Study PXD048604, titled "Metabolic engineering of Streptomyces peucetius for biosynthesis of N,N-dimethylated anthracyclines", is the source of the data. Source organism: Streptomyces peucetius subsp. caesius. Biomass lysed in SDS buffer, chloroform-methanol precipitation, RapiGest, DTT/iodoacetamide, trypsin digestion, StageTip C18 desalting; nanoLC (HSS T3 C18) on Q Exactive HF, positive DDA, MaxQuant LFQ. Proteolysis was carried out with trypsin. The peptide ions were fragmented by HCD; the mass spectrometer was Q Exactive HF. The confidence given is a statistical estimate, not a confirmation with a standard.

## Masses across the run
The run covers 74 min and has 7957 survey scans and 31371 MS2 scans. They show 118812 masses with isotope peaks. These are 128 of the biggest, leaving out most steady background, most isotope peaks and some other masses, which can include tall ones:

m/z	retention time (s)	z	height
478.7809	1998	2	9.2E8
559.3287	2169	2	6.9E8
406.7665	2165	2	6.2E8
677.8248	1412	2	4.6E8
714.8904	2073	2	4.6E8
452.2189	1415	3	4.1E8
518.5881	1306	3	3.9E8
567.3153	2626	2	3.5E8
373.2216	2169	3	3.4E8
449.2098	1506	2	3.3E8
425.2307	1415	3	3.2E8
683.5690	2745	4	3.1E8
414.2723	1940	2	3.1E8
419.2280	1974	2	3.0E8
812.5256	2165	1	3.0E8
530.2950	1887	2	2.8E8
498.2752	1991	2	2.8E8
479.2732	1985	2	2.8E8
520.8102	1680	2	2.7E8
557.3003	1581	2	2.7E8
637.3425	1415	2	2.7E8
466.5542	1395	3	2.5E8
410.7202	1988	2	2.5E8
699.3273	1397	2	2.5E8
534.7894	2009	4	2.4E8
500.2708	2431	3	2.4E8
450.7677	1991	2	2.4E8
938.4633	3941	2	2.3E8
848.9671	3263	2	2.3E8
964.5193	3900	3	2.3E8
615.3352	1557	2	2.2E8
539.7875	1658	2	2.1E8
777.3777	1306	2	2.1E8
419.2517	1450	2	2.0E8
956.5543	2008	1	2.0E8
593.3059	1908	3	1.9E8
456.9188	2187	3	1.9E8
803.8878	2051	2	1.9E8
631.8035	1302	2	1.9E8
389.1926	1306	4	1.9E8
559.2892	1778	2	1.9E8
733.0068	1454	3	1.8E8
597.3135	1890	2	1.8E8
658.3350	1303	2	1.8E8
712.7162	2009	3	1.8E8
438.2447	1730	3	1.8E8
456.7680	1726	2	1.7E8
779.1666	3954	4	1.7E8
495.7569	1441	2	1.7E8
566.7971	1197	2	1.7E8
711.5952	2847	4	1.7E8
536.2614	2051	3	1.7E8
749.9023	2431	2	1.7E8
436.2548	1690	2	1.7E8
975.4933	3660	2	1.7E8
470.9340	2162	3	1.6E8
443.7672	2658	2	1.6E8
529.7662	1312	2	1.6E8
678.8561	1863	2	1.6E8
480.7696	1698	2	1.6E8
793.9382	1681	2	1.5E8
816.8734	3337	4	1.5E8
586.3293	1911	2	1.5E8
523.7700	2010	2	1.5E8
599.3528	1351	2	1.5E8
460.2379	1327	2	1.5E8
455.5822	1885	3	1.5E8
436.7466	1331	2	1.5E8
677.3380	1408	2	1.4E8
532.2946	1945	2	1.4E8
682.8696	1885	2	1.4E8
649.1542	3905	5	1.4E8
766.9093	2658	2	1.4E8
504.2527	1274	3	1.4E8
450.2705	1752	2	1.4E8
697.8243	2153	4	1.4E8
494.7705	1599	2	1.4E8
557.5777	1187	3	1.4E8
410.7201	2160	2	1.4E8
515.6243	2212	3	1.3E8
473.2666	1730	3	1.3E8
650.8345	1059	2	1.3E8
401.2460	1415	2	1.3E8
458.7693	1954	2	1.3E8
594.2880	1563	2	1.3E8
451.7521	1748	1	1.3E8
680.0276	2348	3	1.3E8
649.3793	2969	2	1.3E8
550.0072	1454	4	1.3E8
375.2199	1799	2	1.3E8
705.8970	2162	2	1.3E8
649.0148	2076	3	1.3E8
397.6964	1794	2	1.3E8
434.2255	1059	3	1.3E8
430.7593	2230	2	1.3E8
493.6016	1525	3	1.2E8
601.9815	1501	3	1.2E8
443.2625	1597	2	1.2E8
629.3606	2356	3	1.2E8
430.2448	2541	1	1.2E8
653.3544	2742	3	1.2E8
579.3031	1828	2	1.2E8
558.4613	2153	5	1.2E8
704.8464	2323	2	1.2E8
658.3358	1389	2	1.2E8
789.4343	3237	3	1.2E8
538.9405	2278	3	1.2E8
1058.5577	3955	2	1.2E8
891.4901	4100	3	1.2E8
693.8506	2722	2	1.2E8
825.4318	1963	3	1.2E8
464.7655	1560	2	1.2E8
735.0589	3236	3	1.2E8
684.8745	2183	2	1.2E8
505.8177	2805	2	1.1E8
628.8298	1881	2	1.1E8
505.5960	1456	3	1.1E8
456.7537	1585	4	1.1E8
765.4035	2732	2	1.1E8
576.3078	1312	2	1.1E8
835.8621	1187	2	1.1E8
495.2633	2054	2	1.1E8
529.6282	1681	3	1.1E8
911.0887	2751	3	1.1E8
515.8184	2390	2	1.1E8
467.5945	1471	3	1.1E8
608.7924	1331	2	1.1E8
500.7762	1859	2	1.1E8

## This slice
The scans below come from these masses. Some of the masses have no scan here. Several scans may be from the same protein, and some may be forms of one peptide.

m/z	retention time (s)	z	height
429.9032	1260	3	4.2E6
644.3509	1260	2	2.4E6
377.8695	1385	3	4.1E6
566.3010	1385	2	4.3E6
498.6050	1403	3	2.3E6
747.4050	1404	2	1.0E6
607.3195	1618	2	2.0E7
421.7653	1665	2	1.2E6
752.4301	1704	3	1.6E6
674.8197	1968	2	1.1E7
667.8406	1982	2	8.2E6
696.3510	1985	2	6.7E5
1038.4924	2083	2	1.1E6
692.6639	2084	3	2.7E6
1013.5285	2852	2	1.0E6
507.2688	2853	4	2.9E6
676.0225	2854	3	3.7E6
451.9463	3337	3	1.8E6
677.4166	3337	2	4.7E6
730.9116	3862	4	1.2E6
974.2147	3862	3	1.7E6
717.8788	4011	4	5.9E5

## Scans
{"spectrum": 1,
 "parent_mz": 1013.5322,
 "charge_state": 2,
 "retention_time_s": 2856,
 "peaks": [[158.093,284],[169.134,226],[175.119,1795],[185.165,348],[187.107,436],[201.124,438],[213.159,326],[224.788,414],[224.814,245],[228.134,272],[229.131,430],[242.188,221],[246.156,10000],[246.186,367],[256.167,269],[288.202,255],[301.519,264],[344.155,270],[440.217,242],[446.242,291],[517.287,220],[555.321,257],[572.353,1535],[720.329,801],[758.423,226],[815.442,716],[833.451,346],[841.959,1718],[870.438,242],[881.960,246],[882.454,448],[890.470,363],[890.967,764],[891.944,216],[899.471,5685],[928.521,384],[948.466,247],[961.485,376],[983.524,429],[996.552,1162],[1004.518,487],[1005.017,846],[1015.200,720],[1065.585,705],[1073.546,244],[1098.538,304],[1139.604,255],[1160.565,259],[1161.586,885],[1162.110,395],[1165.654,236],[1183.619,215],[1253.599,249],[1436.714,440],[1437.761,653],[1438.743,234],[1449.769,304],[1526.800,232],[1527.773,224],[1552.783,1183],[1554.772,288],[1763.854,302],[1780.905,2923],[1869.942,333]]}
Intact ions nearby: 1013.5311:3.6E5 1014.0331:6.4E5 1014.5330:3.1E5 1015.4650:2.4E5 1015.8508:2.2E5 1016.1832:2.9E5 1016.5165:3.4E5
Identified fragments: 246.156 is y(2) | 899.471 is y(16)^2 | 1780.905 is b(16) | 175.119 is y(1) | 841.959 is y(15)^2 | 1552.783 is b(14) | 1005.017 is parent-17^2 | 890.967 is b(16)^2 | 815.442 is y(8) | 1065.585 is y(10) | 1004.518 is parent-18^2 | 882.454 is b(16)-17^2 | 201.124 is a(2) | 229.131 is y(2)-17 | 928.521 is y(9) | 961.485 is b(8) | 890.470 is y(16)-18^2 | 833.451 is b(15)^2 | 1098.538 is b(9) | 1763.854 is b(16)-17 | 158.093 is y(1)-17 | 228.134 is internal-LN | 344.155 is y(3)-17 | 948.466 is y(17)-17^2 | 881.960 is b(16)-18^2 | 1438.743 is b(13) | 1526.800 is y(14) | 758.423 is y(7)
Match: IDDRFNTVHLGGLNLDAR
Conf.: high

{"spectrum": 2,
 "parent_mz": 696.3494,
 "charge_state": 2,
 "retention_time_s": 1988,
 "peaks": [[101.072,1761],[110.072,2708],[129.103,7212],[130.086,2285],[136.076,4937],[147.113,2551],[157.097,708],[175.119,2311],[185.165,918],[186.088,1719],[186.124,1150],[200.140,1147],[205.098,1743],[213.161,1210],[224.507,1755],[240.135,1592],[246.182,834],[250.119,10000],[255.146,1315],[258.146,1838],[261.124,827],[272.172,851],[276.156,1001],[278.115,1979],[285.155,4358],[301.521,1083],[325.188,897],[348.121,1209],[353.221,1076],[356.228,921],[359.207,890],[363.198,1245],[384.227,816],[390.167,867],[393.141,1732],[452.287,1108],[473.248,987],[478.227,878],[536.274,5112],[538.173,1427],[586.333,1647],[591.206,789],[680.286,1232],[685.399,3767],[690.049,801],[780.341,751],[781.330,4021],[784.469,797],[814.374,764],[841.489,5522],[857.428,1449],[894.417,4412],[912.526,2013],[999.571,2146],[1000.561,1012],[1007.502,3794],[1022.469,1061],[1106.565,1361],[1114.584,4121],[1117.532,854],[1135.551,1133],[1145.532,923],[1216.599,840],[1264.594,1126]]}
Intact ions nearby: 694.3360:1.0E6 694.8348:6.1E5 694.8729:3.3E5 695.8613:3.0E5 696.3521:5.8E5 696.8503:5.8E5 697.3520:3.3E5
Identified fragments: 250.119 is a(2) | 841.489 is y(8) | 136.076 is imm. Y | 1114.584 is y(11) | 685.399 is y(6) | 175.119 is y(1) | 999.571 is y(10) | 912.526 is y(9) | 278.115 is b(2) | 393.141 is b(3) | 586.333 is y(5) | 255.146 is y(2)-17 | 473.248 is y(4) | 359.207 is y(3) | 272.172 is y(2) | 384.227 is y(7)-17^2 | 784.469 is y(7)
Match: (+57.02)-GYDSAGVVINSPR
Conf.: low

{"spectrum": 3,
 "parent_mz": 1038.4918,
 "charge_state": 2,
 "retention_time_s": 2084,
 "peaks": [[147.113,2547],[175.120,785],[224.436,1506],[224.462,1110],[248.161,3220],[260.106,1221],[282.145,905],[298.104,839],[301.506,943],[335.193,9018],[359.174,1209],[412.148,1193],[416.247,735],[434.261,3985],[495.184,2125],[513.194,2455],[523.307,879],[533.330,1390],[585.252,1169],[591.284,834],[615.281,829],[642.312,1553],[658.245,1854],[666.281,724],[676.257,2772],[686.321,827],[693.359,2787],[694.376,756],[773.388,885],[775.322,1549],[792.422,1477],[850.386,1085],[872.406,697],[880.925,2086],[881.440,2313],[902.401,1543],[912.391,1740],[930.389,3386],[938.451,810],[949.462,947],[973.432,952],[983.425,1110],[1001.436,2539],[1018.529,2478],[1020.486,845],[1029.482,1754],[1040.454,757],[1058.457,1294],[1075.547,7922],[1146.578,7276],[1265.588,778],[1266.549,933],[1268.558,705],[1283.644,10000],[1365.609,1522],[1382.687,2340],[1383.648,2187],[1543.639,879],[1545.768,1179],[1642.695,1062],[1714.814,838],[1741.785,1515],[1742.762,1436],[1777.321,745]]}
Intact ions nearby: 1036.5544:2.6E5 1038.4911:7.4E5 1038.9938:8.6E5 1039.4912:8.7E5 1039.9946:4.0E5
Identified fragments: 1283.644 is y(12) | 335.193 is y(3) | 1075.547 is y(10) | 1146.578 is y(11) | 434.261 is y(4) | 930.389 is b(9) | 248.161 is y(2) | 693.359 is y(6) | 676.257 is b(7)-18 | 147.113 is y(1) | 1001.436 is b(10) | 1018.529 is y(9) | 513.194 is b(6)-18 | 1382.687 is y(13) | 880.925 is y(17)^2 | 1029.482 is parent-18^2 | 912.391 is b(9)-18 | 642.312 is y(12)^2 | 775.322 is b(8)-18 | 902.401 is a(9) | 1365.609 is b(14)-18 | 1741.785 is b(17) | 792.422 is y(7) | 533.330 is y(5) | 1058.457 is b(11) | 260.106 is internal-VC(+57.02) | 359.174 is internal-VC(+57.02)V | 412.148 is b(5)-18 | 1545.768 is y(14) | 983.425 is b(10)-18 | 1642.695 is b(16) | 973.432 is a(10) | 1266.549 is b(13)-18 | 773.388 is y(14)^2 | 1543.639 is b(15) | 298.104 is b(3)-18 | 938.451 is y(18)^2 | 1040.454 is b(11)-18 | 416.247 is y(4)-18 | 872.406 is y(17)-17^2
Match: EADGGTYVHAGPEVC(+57.02)VVSTK
Conf.: high

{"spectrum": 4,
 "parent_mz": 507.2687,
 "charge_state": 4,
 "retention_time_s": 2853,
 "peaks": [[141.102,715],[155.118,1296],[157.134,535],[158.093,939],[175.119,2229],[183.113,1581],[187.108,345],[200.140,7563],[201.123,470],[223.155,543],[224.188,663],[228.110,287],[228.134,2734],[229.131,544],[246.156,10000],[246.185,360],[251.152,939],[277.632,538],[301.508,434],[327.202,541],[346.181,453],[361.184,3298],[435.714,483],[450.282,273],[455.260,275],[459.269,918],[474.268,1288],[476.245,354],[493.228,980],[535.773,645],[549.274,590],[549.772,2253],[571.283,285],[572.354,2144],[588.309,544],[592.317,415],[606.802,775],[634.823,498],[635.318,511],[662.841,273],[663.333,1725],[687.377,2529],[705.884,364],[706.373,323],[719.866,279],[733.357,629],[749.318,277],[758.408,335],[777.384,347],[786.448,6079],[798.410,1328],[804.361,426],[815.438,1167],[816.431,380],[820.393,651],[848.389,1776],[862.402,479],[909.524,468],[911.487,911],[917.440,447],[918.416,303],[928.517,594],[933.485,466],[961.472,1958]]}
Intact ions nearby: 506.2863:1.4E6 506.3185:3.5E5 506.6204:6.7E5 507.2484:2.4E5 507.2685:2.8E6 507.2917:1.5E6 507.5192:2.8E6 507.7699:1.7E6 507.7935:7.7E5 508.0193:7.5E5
The same neutral mass as scan 1, in a different charge state and at about the same time. Recurring here: scan 1's b(8), y(1), y(2), y(7), y(8) and y(9).
Identified fragments: 246.156 is y(2) | 200.140 is internal-LN-28 | 361.184 is y(3) | 228.134 is internal-LN | 549.772 is b(9)^2 | 175.119 is y(1) | 961.472 is b(8) | 663.333 is b(12)^2 | 798.410 is y(8)-17 | 474.268 is y(4) | 815.438 is y(8) | 158.093 is y(1)-17 | 251.152 is internal-HL | 911.487 is y(9)-17 | 928.517 is y(9) | 229.131 is y(2)-17 | 588.309 is y(5) | 223.155 is internal-HL-28 | 634.823 is b(11)^2 | 862.402 is b(7) | 201.123 is a(2) | 933.485 is a(8) | 758.408 is y(7) | 571.283 is y(5)-17
Match: IDDRFNTVHLGGLNLDAR
Conf.: high

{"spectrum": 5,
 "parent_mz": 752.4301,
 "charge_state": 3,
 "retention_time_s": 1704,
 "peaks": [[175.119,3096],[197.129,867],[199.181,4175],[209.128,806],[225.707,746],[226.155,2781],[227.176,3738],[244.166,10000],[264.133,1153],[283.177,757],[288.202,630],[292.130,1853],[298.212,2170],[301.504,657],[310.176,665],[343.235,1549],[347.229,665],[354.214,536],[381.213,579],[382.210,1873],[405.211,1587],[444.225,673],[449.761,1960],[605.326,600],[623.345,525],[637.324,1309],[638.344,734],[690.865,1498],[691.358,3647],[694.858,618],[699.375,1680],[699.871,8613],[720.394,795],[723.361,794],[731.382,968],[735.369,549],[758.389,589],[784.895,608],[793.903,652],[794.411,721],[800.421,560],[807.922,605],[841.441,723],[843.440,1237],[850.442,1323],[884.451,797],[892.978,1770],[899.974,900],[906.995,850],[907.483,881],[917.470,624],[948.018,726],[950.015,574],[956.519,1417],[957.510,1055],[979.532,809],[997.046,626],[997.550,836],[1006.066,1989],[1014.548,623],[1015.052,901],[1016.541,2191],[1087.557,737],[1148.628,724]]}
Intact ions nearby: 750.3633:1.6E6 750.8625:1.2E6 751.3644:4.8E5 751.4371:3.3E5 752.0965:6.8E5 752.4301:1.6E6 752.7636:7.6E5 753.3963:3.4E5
Identified fragments: 244.166 is y(2) | 199.181 is a(2) | 227.176 is b(2) | 226.155 is y(2)-18 | 298.212 is b(3) | 1006.066 is b(18)^2 | 343.235 is y(3) | 956.519 is b(17)^2 | 850.442 is b(15)^2 | 731.382 is b(13)^2 | 1015.052 is y(18)^2+i | 906.995 is b(16)^2 | 997.550 is b(18)-17^2 | 948.018 is b(17)-17^2 | 841.441 is b(15)-18^2 | 997.046 is b(18)-18^2 | 1014.548 is y(18)^2
Match: ILAVAHREQEKADHTIVVPK via the M+1 peak
Conf.: medium

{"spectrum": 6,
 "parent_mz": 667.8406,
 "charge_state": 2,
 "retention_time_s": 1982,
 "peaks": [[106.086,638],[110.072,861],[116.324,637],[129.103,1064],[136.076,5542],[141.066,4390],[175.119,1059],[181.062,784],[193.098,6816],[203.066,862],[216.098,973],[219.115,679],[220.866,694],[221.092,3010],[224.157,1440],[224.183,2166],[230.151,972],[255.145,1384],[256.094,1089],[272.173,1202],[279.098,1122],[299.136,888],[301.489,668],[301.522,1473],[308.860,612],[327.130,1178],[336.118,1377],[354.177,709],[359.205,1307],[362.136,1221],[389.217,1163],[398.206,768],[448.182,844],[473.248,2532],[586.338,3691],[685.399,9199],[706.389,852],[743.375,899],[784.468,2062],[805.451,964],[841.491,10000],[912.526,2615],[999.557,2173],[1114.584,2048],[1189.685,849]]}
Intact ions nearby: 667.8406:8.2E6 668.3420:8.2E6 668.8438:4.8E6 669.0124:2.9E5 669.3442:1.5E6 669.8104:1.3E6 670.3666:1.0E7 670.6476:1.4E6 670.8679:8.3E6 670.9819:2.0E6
Identified fragments: 841.491 is y(8) | 685.399 is y(6) | 193.098 is a(2) | 136.076 is imm. Y | 221.092 is b(2) | 912.526 is y(9) | 473.248 is y(4) | 999.557 is y(10) | 784.468 is y(7) | 1114.584 is y(11) | 255.145 is y(2)-17 | 336.118 is b(3) | 359.205 is y(3) | 272.173 is y(2) | 279.098 is internal-YD | 175.119 is y(1) | 216.098 is internal-SAG | 299.136 is internal-NSP | 203.066 is internal-DS
Match: GYDSAGVVINSPR
Conf.: high

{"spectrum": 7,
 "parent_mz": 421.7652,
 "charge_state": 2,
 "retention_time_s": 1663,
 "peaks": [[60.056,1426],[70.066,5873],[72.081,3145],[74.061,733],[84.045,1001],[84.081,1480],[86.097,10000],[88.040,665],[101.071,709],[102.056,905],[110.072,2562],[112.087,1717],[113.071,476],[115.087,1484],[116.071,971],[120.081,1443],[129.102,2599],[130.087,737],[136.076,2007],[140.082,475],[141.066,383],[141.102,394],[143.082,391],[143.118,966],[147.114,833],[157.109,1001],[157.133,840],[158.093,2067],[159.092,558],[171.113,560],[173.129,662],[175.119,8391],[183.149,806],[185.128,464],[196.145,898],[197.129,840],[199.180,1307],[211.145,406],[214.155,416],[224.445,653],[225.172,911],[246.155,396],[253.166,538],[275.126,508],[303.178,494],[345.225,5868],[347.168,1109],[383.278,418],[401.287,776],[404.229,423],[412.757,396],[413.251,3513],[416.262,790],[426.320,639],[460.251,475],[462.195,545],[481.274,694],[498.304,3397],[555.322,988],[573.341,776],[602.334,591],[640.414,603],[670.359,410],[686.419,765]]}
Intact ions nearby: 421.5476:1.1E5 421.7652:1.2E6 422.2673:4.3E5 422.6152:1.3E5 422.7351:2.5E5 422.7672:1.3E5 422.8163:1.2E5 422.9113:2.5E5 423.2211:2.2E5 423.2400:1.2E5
Identified fragments: 86.097 is imm. L/I | 175.119 is y(1) | 345.225 is y(3) | 413.251 is parent-17^2 | 498.304 is b(4) | 158.093 is y(1)-17 | 112.087 is imm. R-17 | 157.109 is y(1)-18 | 555.322 is b(5) | 143.118 is internal-GL-28 | 573.341 is y(5) | 686.419 is y(6) | 481.274 is b(4)-17 | 88.040 is imm. D | 171.113 is internal-GL | 253.166 is b(2)-17 | 460.251 is y(4) | 383.278 is b(3) | 412.757 is parent-18^2
Match: RIIDGLR
Conf.: fairly high
Not ruled out: RIIDGIR (very low)
I/L variants: identical fragment masses.

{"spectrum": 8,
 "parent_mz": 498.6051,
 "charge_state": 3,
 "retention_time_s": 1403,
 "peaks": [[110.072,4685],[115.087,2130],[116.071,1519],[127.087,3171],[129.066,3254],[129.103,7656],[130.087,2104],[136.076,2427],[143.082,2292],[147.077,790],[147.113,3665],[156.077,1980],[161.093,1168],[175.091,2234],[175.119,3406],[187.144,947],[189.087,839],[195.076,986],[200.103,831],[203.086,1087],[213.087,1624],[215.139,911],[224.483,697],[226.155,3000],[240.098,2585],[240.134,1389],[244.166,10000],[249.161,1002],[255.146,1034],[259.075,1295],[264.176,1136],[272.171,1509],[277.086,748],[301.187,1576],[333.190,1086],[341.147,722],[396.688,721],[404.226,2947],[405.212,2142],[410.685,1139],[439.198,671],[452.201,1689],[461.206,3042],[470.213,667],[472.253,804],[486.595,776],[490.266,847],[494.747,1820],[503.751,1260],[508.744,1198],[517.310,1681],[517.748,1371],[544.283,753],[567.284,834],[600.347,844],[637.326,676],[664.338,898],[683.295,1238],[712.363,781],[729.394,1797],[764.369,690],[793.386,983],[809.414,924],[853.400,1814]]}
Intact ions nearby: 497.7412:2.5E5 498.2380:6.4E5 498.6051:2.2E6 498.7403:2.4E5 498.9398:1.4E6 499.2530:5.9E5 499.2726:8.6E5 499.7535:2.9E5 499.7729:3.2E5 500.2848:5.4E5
Identified fragments: 244.166 is y(2) | 129.103 is y(1)-18 | 110.072 is imm. H | 147.113 is y(1) | 461.206 is b(8)-18^2 | 226.155 is y(2)-18 | 240.098 is b(2)-18 | 130.087 is y(1)-17 | 517.748 is b(9)-18^2 | 683.295 is b(6)-18 | 410.685 is b(7)-18^2 | 567.284 is b(10)-18^2 | 470.213 is b(8)^2
Match: EQEKADHTIVVPK
Conf.: fairly high

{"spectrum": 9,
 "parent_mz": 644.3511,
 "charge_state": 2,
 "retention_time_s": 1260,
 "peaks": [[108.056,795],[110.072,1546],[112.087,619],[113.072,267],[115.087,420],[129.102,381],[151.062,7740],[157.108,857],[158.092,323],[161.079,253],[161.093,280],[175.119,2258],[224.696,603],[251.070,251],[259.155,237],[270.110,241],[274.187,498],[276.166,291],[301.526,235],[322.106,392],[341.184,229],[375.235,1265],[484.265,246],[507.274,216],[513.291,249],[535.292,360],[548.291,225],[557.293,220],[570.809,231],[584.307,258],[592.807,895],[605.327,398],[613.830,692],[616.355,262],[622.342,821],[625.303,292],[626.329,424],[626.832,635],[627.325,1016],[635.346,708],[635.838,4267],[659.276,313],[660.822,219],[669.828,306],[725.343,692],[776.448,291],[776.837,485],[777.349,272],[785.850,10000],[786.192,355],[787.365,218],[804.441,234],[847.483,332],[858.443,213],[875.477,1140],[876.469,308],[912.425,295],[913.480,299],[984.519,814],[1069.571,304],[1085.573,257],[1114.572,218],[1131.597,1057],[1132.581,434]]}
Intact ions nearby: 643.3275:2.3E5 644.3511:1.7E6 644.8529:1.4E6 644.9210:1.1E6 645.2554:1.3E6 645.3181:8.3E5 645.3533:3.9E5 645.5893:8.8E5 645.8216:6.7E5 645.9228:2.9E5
Identified fragments: 635.838 is parent-17^2 | 175.119 is y(1) | 110.072 is imm. H | 875.477 is b(9) | 1131.597 is y(11) | 157.108 is y(1)-18 | 984.519 is y(10) | 635.346 is parent-18^2 | 112.087 is imm. R-17 | 847.483 is a(9) | 158.092 is y(1)-17 | 913.480 is y(9) | 776.448 is a(8) | 276.166 is y(2) | 484.265 is y(4) | 804.441 is b(8) | 548.291 is b(11)-18^2 | 557.293 is b(11)^2 | 1114.572 is y(11)-17 | 858.443 is b(9)-17
Match: RFAGTTGIAHTR
Conf.: high

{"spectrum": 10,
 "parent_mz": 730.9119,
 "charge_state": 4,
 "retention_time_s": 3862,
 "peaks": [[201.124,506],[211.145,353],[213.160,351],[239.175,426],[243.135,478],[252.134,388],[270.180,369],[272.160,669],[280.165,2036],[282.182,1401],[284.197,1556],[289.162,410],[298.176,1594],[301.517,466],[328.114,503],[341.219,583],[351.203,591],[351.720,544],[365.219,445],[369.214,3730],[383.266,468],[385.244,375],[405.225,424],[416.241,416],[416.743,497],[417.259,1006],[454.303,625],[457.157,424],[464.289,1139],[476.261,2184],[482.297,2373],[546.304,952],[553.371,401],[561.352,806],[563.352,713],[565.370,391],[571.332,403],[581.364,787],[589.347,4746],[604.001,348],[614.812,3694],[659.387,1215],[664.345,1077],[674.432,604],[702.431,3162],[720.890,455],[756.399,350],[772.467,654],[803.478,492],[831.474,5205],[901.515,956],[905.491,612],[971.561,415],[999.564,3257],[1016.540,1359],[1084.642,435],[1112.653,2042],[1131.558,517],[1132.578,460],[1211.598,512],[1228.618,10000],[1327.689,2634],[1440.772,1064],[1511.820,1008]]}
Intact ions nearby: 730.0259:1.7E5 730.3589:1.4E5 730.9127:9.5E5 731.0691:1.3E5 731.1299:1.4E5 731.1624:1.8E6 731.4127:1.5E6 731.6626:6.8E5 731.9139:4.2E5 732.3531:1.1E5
Identified fragments: 1228.618 is y(10) | 831.474 is b(8) | 589.347 is b(6) | 369.214 is internal-PTVA | 614.812 is y(10)^2 | 999.564 is b(10) | 702.431 is b(7) | 1327.689 is y(11) | 482.297 is internal-PTVAI | 476.261 is b(5) | 1112.653 is b(11) | 280.165 is internal-PTV-18 | 298.176 is internal-PTV | 284.197 is internal-VAI | 282.182 is internal-PLA | 1016.540 is y(8) | 659.387 is y(5) | 664.345 is y(11)^2 | 1440.772 is y(12) | 1511.820 is y(13) | 417.259 is y(3) | 901.515 is y(7) | 546.304 is y(4) | 561.352 is a(6) | 581.364 is internal-PTVAIV | 272.160 is internal-TVA | 772.467 is y(6) | 674.432 is a(7) | 351.720 is b(7)^2 | 1131.558 is y(9) | 1211.598 is y(10)-17 | 201.124 is internal-TV | 328.114 is internal-PDD | 803.478 is a(8) | 243.135 is internal-IE | 383.266 is internal-VAIV | 720.890 is y(12)^2 | 457.157 is internal-PDDE | 405.225 is b(4) | 416.241 is b(8)^2 | 289.162 is y(2) | 571.332 is b(6)-18 | 385.244 is internal-TVAI | 211.145 is internal-PL | 213.160 is internal-IV | 756.399 is y(13)^2
Match: HGPLALIEPALPTVAIVPDDELLEKNR
Conf.: high

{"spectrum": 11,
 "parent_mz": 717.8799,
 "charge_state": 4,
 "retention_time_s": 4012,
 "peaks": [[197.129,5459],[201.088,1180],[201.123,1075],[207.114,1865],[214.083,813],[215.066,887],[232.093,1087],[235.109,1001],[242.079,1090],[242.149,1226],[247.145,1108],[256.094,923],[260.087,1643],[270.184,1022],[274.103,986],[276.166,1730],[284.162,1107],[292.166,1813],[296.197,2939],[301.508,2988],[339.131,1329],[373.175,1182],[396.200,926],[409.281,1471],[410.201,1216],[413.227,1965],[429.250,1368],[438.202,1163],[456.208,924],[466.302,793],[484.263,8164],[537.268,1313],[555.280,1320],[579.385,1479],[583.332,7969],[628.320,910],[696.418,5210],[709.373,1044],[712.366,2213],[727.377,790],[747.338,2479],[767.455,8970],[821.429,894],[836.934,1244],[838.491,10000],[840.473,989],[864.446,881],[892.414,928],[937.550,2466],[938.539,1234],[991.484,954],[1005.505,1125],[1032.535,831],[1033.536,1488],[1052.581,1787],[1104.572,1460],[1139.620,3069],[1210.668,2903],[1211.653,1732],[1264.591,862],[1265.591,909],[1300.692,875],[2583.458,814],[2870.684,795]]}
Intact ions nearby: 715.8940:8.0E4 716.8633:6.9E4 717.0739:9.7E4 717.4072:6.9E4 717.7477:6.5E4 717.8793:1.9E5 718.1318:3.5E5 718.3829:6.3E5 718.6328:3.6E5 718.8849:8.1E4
Identified fragments: 838.491 is y(8) | 767.455 is y(7) | 484.263 is y(4) | 583.332 is y(5) | 197.129 is internal-PV | 696.418 is y(6) | 1139.620 is y(11) | 296.197 is internal-PVV | 1210.668 is y(12) | 937.550 is y(9) | 413.227 is y(3) | 207.114 is y(3)^2 | 292.166 is y(5)^2 | 1052.581 is y(10) | 276.166 is y(2) | 260.087 is b(3) | 579.385 is internal-PVVLGI | 409.281 is internal-PVVL | 339.131 is b(4)-18 | 555.280 is b(6) | 537.268 is b(6)-18 | 242.149 is internal-VAA | 373.175 is internal-VASD | 438.202 is b(5)-18 | 247.145 is internal-FV | 284.162 is internal-SPV | 242.079 is b(3)-18 | 232.093 is a(3) | 270.184 is internal-VLG | 274.103 is internal-ASD | 396.200 is y(3)-17 | 456.208 is b(5) | 256.094 is internal-ASD-18 | 821.429 is b(9)-17 | 466.302 is internal-PVVLG
Match: N(+0.98)GSPVVLGIGEKEMFVASDVAALVAHTR
Conf.: high

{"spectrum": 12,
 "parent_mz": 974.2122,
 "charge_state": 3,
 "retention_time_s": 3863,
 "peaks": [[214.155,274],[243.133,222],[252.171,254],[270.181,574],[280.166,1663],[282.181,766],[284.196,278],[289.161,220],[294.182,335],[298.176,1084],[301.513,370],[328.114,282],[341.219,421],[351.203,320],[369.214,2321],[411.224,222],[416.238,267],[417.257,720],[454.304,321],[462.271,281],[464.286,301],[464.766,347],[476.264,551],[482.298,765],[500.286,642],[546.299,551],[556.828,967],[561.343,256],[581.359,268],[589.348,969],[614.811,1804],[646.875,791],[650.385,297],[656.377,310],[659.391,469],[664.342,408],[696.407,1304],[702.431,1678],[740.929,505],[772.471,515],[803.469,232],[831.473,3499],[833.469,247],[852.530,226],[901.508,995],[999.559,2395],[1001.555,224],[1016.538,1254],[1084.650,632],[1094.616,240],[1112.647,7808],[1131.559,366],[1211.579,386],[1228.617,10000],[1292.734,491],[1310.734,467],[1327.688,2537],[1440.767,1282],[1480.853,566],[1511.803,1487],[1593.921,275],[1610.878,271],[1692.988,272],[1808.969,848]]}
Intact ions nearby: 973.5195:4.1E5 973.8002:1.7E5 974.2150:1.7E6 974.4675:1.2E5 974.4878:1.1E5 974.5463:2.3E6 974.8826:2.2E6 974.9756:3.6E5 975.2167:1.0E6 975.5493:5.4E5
The same neutral mass as scan 10, in a different charge state and at about the same time. Recurring here: that scan's y(8), y(9), y(10), y(10)^2, y(11), y(11)^2, y(12) and y(13).
Identified fragments: 1228.617 is y(10) | 1112.647 is b(11) | 831.473 is b(8) | 1327.688 is y(11) | 999.559 is b(10) | 369.214 is internal-PTVA | 614.811 is y(10)^2 | 702.431 is b(7) | 280.166 is internal-PTV-18 | 1511.803 is y(13) | 696.407 is b(14)-18^2 | 1440.767 is y(12) | 1016.538 is y(8) | 298.176 is internal-PTV | 901.508 is y(7) | 589.348 is b(6) | 556.828 is b(11)^2 | 1808.969 is y(16) | 646.875 is b(13)-18^2 | 282.181 is internal-PLA | 482.298 is internal-PTVAI | 417.257 is y(3) | 500.286 is b(10)^2 | 1084.650 is a(11) | 1480.853 is b(15) | 476.264 is b(5) | 546.299 is y(4) | 772.471 is y(6) | 740.929 is b(15)^2 | 1292.734 is b(13)-18 | 659.391 is y(5) | 1310.734 is b(13) | 664.342 is y(11)^2 | 1211.579 is y(10)-17 | 1131.559 is y(9) | 464.766 is b(9)^2 | 328.114 is internal-PDD | 284.196 is internal-VAI | 1593.921 is b(16) | 1692.988 is b(17) | 1610.878 is y(14) | 416.238 is b(8)^2 | 1001.555 is b(20)-18^2 | 411.224 is internal-IEPA | 243.133 is internal-IE | 289.161 is y(2)
Match: HGPLALIEPALPTVAIVPDDELLEKNR
Conf.: high

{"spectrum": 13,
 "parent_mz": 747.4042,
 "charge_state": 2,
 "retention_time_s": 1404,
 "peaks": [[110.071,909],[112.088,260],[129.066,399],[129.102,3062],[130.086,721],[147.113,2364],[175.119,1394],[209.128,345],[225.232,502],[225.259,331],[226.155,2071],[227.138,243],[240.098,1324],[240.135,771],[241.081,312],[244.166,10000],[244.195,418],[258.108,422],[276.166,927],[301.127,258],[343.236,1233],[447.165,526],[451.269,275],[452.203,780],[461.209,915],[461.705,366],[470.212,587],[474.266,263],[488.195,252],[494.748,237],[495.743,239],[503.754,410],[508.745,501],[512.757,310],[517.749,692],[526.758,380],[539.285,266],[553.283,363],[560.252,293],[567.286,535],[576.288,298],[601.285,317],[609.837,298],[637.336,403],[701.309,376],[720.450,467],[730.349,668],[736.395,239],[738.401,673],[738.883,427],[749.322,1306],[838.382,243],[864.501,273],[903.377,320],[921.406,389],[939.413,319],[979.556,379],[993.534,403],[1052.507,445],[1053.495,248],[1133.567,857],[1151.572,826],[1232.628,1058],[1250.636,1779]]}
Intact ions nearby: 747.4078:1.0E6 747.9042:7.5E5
Same neutral mass as scan 8, at another charge and at about the same time. The peaks in common include that scan's b(8)^2, y(1) and y(2).
Identified fragments: 244.166 is y(2) | 129.102 is y(1)-18 | 147.113 is y(1) | 226.155 is y(2)-18 | 1250.636 is b(11) | 240.098 is b(2)-18 | 343.236 is y(3) | 1232.628 is b(11)-18 | 461.209 is b(8)-18^2 | 110.071 is imm. H | 1133.567 is b(10)-18 | 1151.572 is b(10) | 130.086 is y(1)-17 | 517.749 is b(9)-18^2 | 738.401 is parent-18^2 | 470.212 is b(8)^2 | 567.286 is b(10)-18^2 | 1052.507 is b(9) | 738.883 is parent-17^2 | 258.108 is b(2) | 921.406 is b(8)-18 | 526.758 is b(9)^2 | 979.556 is y(9) | 701.309 is b(6) | 461.705 is b(8)-17^2 | 939.413 is b(8) | 241.081 is b(2)-17 | 576.288 is b(10)^2 | 609.837 is y(11)-18^2 | 451.269 is internal-HTIV | 227.138 is y(2)-17
Match: EQEKADHTIVVPK
Conf.: high

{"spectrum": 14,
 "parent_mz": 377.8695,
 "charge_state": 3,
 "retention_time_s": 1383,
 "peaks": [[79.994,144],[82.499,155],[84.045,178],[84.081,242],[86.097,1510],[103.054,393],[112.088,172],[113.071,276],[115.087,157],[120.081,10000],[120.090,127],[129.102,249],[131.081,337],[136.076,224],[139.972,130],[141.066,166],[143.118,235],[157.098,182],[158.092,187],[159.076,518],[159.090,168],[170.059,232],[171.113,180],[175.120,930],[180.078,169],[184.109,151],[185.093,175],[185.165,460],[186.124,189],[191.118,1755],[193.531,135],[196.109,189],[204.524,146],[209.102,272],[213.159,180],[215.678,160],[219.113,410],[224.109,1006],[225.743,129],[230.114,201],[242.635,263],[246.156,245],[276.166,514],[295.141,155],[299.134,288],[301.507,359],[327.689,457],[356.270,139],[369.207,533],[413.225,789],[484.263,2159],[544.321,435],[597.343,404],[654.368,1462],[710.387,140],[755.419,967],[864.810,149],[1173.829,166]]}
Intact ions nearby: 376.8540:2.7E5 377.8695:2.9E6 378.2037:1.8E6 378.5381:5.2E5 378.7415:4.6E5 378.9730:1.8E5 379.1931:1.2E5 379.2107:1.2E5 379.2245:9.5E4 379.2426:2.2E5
Relative to scan 9, the neutral mass is about 156.10 Da lighter. The peaks in common include scan 9's y(1), y(2) and y(4).
Identified fragments: 120.081 is imm. F | 484.263 is y(4) | 191.118 is a(2) | 86.097 is imm. L/I | 654.368 is y(6) | 755.419 is y(7) | 175.120 is y(1) | 413.225 is y(3) | 369.207 is y(7)-18^2 | 159.076 is internal-GT | 276.166 is y(2) | 327.689 is y(6)^2 | 219.113 is b(2) | 597.343 is y(5) | 131.081 is internal-GT-28 | 209.102 is internal-AH | 242.635 is y(4)^2 | 143.118 is internal-GI-28 | 230.114 is internal-AGT | 158.092 is y(1)-17 | 171.113 is internal-GI | 112.088 is imm. R-17 | 141.066 is internal-GT-18
Match: FAGTTGIAHTR
Conf.: high

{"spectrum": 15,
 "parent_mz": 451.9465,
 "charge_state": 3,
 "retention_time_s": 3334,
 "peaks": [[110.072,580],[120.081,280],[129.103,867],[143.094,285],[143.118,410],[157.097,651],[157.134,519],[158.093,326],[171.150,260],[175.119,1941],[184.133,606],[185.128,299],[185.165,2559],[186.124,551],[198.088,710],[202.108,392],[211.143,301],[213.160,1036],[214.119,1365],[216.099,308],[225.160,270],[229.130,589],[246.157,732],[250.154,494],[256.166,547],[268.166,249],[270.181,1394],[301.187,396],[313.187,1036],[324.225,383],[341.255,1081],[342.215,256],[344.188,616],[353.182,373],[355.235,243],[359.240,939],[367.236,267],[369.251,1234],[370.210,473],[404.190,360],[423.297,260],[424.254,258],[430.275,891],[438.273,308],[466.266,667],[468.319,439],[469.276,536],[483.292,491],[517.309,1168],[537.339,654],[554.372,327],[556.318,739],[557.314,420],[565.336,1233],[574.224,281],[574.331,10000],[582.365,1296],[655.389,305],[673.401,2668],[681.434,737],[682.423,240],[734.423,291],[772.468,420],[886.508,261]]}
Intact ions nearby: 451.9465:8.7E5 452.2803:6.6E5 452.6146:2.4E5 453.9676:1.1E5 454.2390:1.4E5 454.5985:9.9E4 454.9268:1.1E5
Identified fragments: 574.331 is y(6) | 673.401 is y(7) | 185.165 is a(2) | 175.119 is y(1) | 270.181 is b(3) | 214.119 is internal-VN | 582.365 is b(6) | 369.251 is b(4) | 565.336 is b(6)-17 | 517.309 is y(5) | 341.255 is a(4) | 313.187 is internal-VVN | 213.160 is b(2) | 359.240 is y(3) | 430.275 is y(4) | 129.103 is internal-GV-28 | 556.318 is y(6)-18 | 681.434 is b(7) | 246.157 is y(2) | 198.088 is internal-GSA-18 | 157.097 is internal-GV | 229.130 is y(2)-17 | 186.124 is internal-VN-28 | 256.166 is internal-GVV | 157.134 is internal-AI-28 | 250.154 is y(5)-18^2 | 370.210 is internal-GVVN | 468.319 is b(5) | 772.468 is y(8) | 158.093 is y(1)-17 | 216.099 is internal-GSA | 655.389 is y(7)-18 | 185.128 is internal-AI | 886.508 is y(9) | 342.215 is y(3)-17
Match: VLGVVNVVGSAIAR
Conf.: high

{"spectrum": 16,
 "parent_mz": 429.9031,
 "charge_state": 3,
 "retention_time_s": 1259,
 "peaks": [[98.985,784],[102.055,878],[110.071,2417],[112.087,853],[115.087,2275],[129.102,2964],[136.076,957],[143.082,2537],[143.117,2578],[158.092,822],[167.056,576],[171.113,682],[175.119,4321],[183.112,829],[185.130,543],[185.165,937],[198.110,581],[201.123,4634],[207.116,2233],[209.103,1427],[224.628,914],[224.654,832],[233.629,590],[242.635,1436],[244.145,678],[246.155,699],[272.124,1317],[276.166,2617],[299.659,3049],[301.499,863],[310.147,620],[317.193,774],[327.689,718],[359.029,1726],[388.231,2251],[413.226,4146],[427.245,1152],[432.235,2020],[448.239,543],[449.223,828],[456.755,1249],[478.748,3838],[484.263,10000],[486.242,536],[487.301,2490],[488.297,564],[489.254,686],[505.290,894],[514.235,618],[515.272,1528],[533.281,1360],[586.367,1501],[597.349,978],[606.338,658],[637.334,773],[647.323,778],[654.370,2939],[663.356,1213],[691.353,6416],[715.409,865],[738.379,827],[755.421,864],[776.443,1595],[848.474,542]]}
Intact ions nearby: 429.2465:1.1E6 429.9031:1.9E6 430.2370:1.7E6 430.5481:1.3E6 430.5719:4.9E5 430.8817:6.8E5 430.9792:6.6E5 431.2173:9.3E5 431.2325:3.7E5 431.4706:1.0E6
The same neutral mass as scan 9, at another charge and at about the same time. The peaks in common include scan 9's y(1), y(2) and y(4).
Identified fragments: 484.263 is y(4) | 691.353 is b(7) | 175.119 is y(1) | 413.226 is y(3) | 654.370 is y(6) | 276.166 is y(2) | 143.117 is internal-GI-28 | 110.071 is imm. H | 207.116 is y(3)^2 | 432.235 is b(4) | 515.272 is b(5)-18 | 242.635 is y(4)^2 | 209.103 is internal-AH | 533.281 is b(5) | 663.356 is a(7) | 597.349 is y(5) | 505.290 is a(5) | 755.421 is y(7) | 112.087 is imm. R-17 | 158.092 is y(1)-17 | 637.334 is y(6)-17 | 327.689 is y(6)^2 | 171.113 is internal-GI | 233.629 is y(4)-18^2 | 198.110 is y(3)-18^2 | 185.130 is internal-IA | 448.239 is y(9)-18^2
Match: RFAGTTGIAHTR
Conf.: high
Probable second peptide in the scan: AAEVVAAAR [z=2] - 143.082 is b(2) | 246.155 is y(2) | 272.124 is b(3) | 317.193 is y(3) | 388.231 is y(4) | 487.301 is y(5) | 586.367 is y(6) | 715.409 is y(7)

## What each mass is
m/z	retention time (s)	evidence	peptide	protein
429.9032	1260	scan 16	RFAGTTGIAHTR	glmS
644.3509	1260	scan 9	RFAGTTGIAHTR	glmS
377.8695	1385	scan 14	FAGTTGIAHTR	glmS
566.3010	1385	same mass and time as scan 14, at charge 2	FAGTTGIAHTR	glmS
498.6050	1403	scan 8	EQEKADHTIVVPK	glmS
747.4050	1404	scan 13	EQEKADHTIVVPK	glmS
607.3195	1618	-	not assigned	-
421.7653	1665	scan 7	RIIDGLR	glmS
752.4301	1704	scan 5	ILAVAHREQEKADHTIVVPK via the M+1 peak (uncertain)	glmS, if the peptide is right
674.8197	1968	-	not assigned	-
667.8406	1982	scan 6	GYDSAGVVINSPR	glmS
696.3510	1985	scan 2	(+57.02)-GYDSAGVVINSPR (uncertain)	glmS, if the peptide is right
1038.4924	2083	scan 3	EADGGTYVHAGPEVC(+57.02)VVSTK	glmS
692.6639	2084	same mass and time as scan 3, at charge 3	EADGGTYVHAGPEVC(+57.02)VVSTK	glmS
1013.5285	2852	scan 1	IDDRFNTVHLGGLNLDAR	glmS
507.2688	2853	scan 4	IDDRFNTVHLGGLNLDAR	glmS
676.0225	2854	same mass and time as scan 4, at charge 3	IDDRFNTVHLGGLNLDAR	glmS
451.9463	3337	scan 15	VLGVVNVVGSAIAR	glmS
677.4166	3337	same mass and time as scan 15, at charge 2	VLGVVNVVGSAIAR	glmS
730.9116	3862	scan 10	HGPLALIEPALPTVAIVPDDELLEKNR	glmS
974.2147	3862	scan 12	HGPLALIEPALPTVAIVPDDELLEKNR	glmS
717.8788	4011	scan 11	N(+0.98)GSPVVLGIGEKEMFVASDVAALVAHTR	glmS

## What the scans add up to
- Scans 1, 3, 4, 6, 7, 8, 9, 10, 11, 12, 13, 14, 15 and 16: 10 peptides of Glutamine--fructose-6-phosphate aminotransferase [isomerizing] (glmS, A0ABY6I5J6). These scans cover residues 28-40, 63-74, 175-202, 272-289, 371-404, 433-439, 505-531 and 551-563 of its 605 residues. Scans 2 and 5 may belong here too.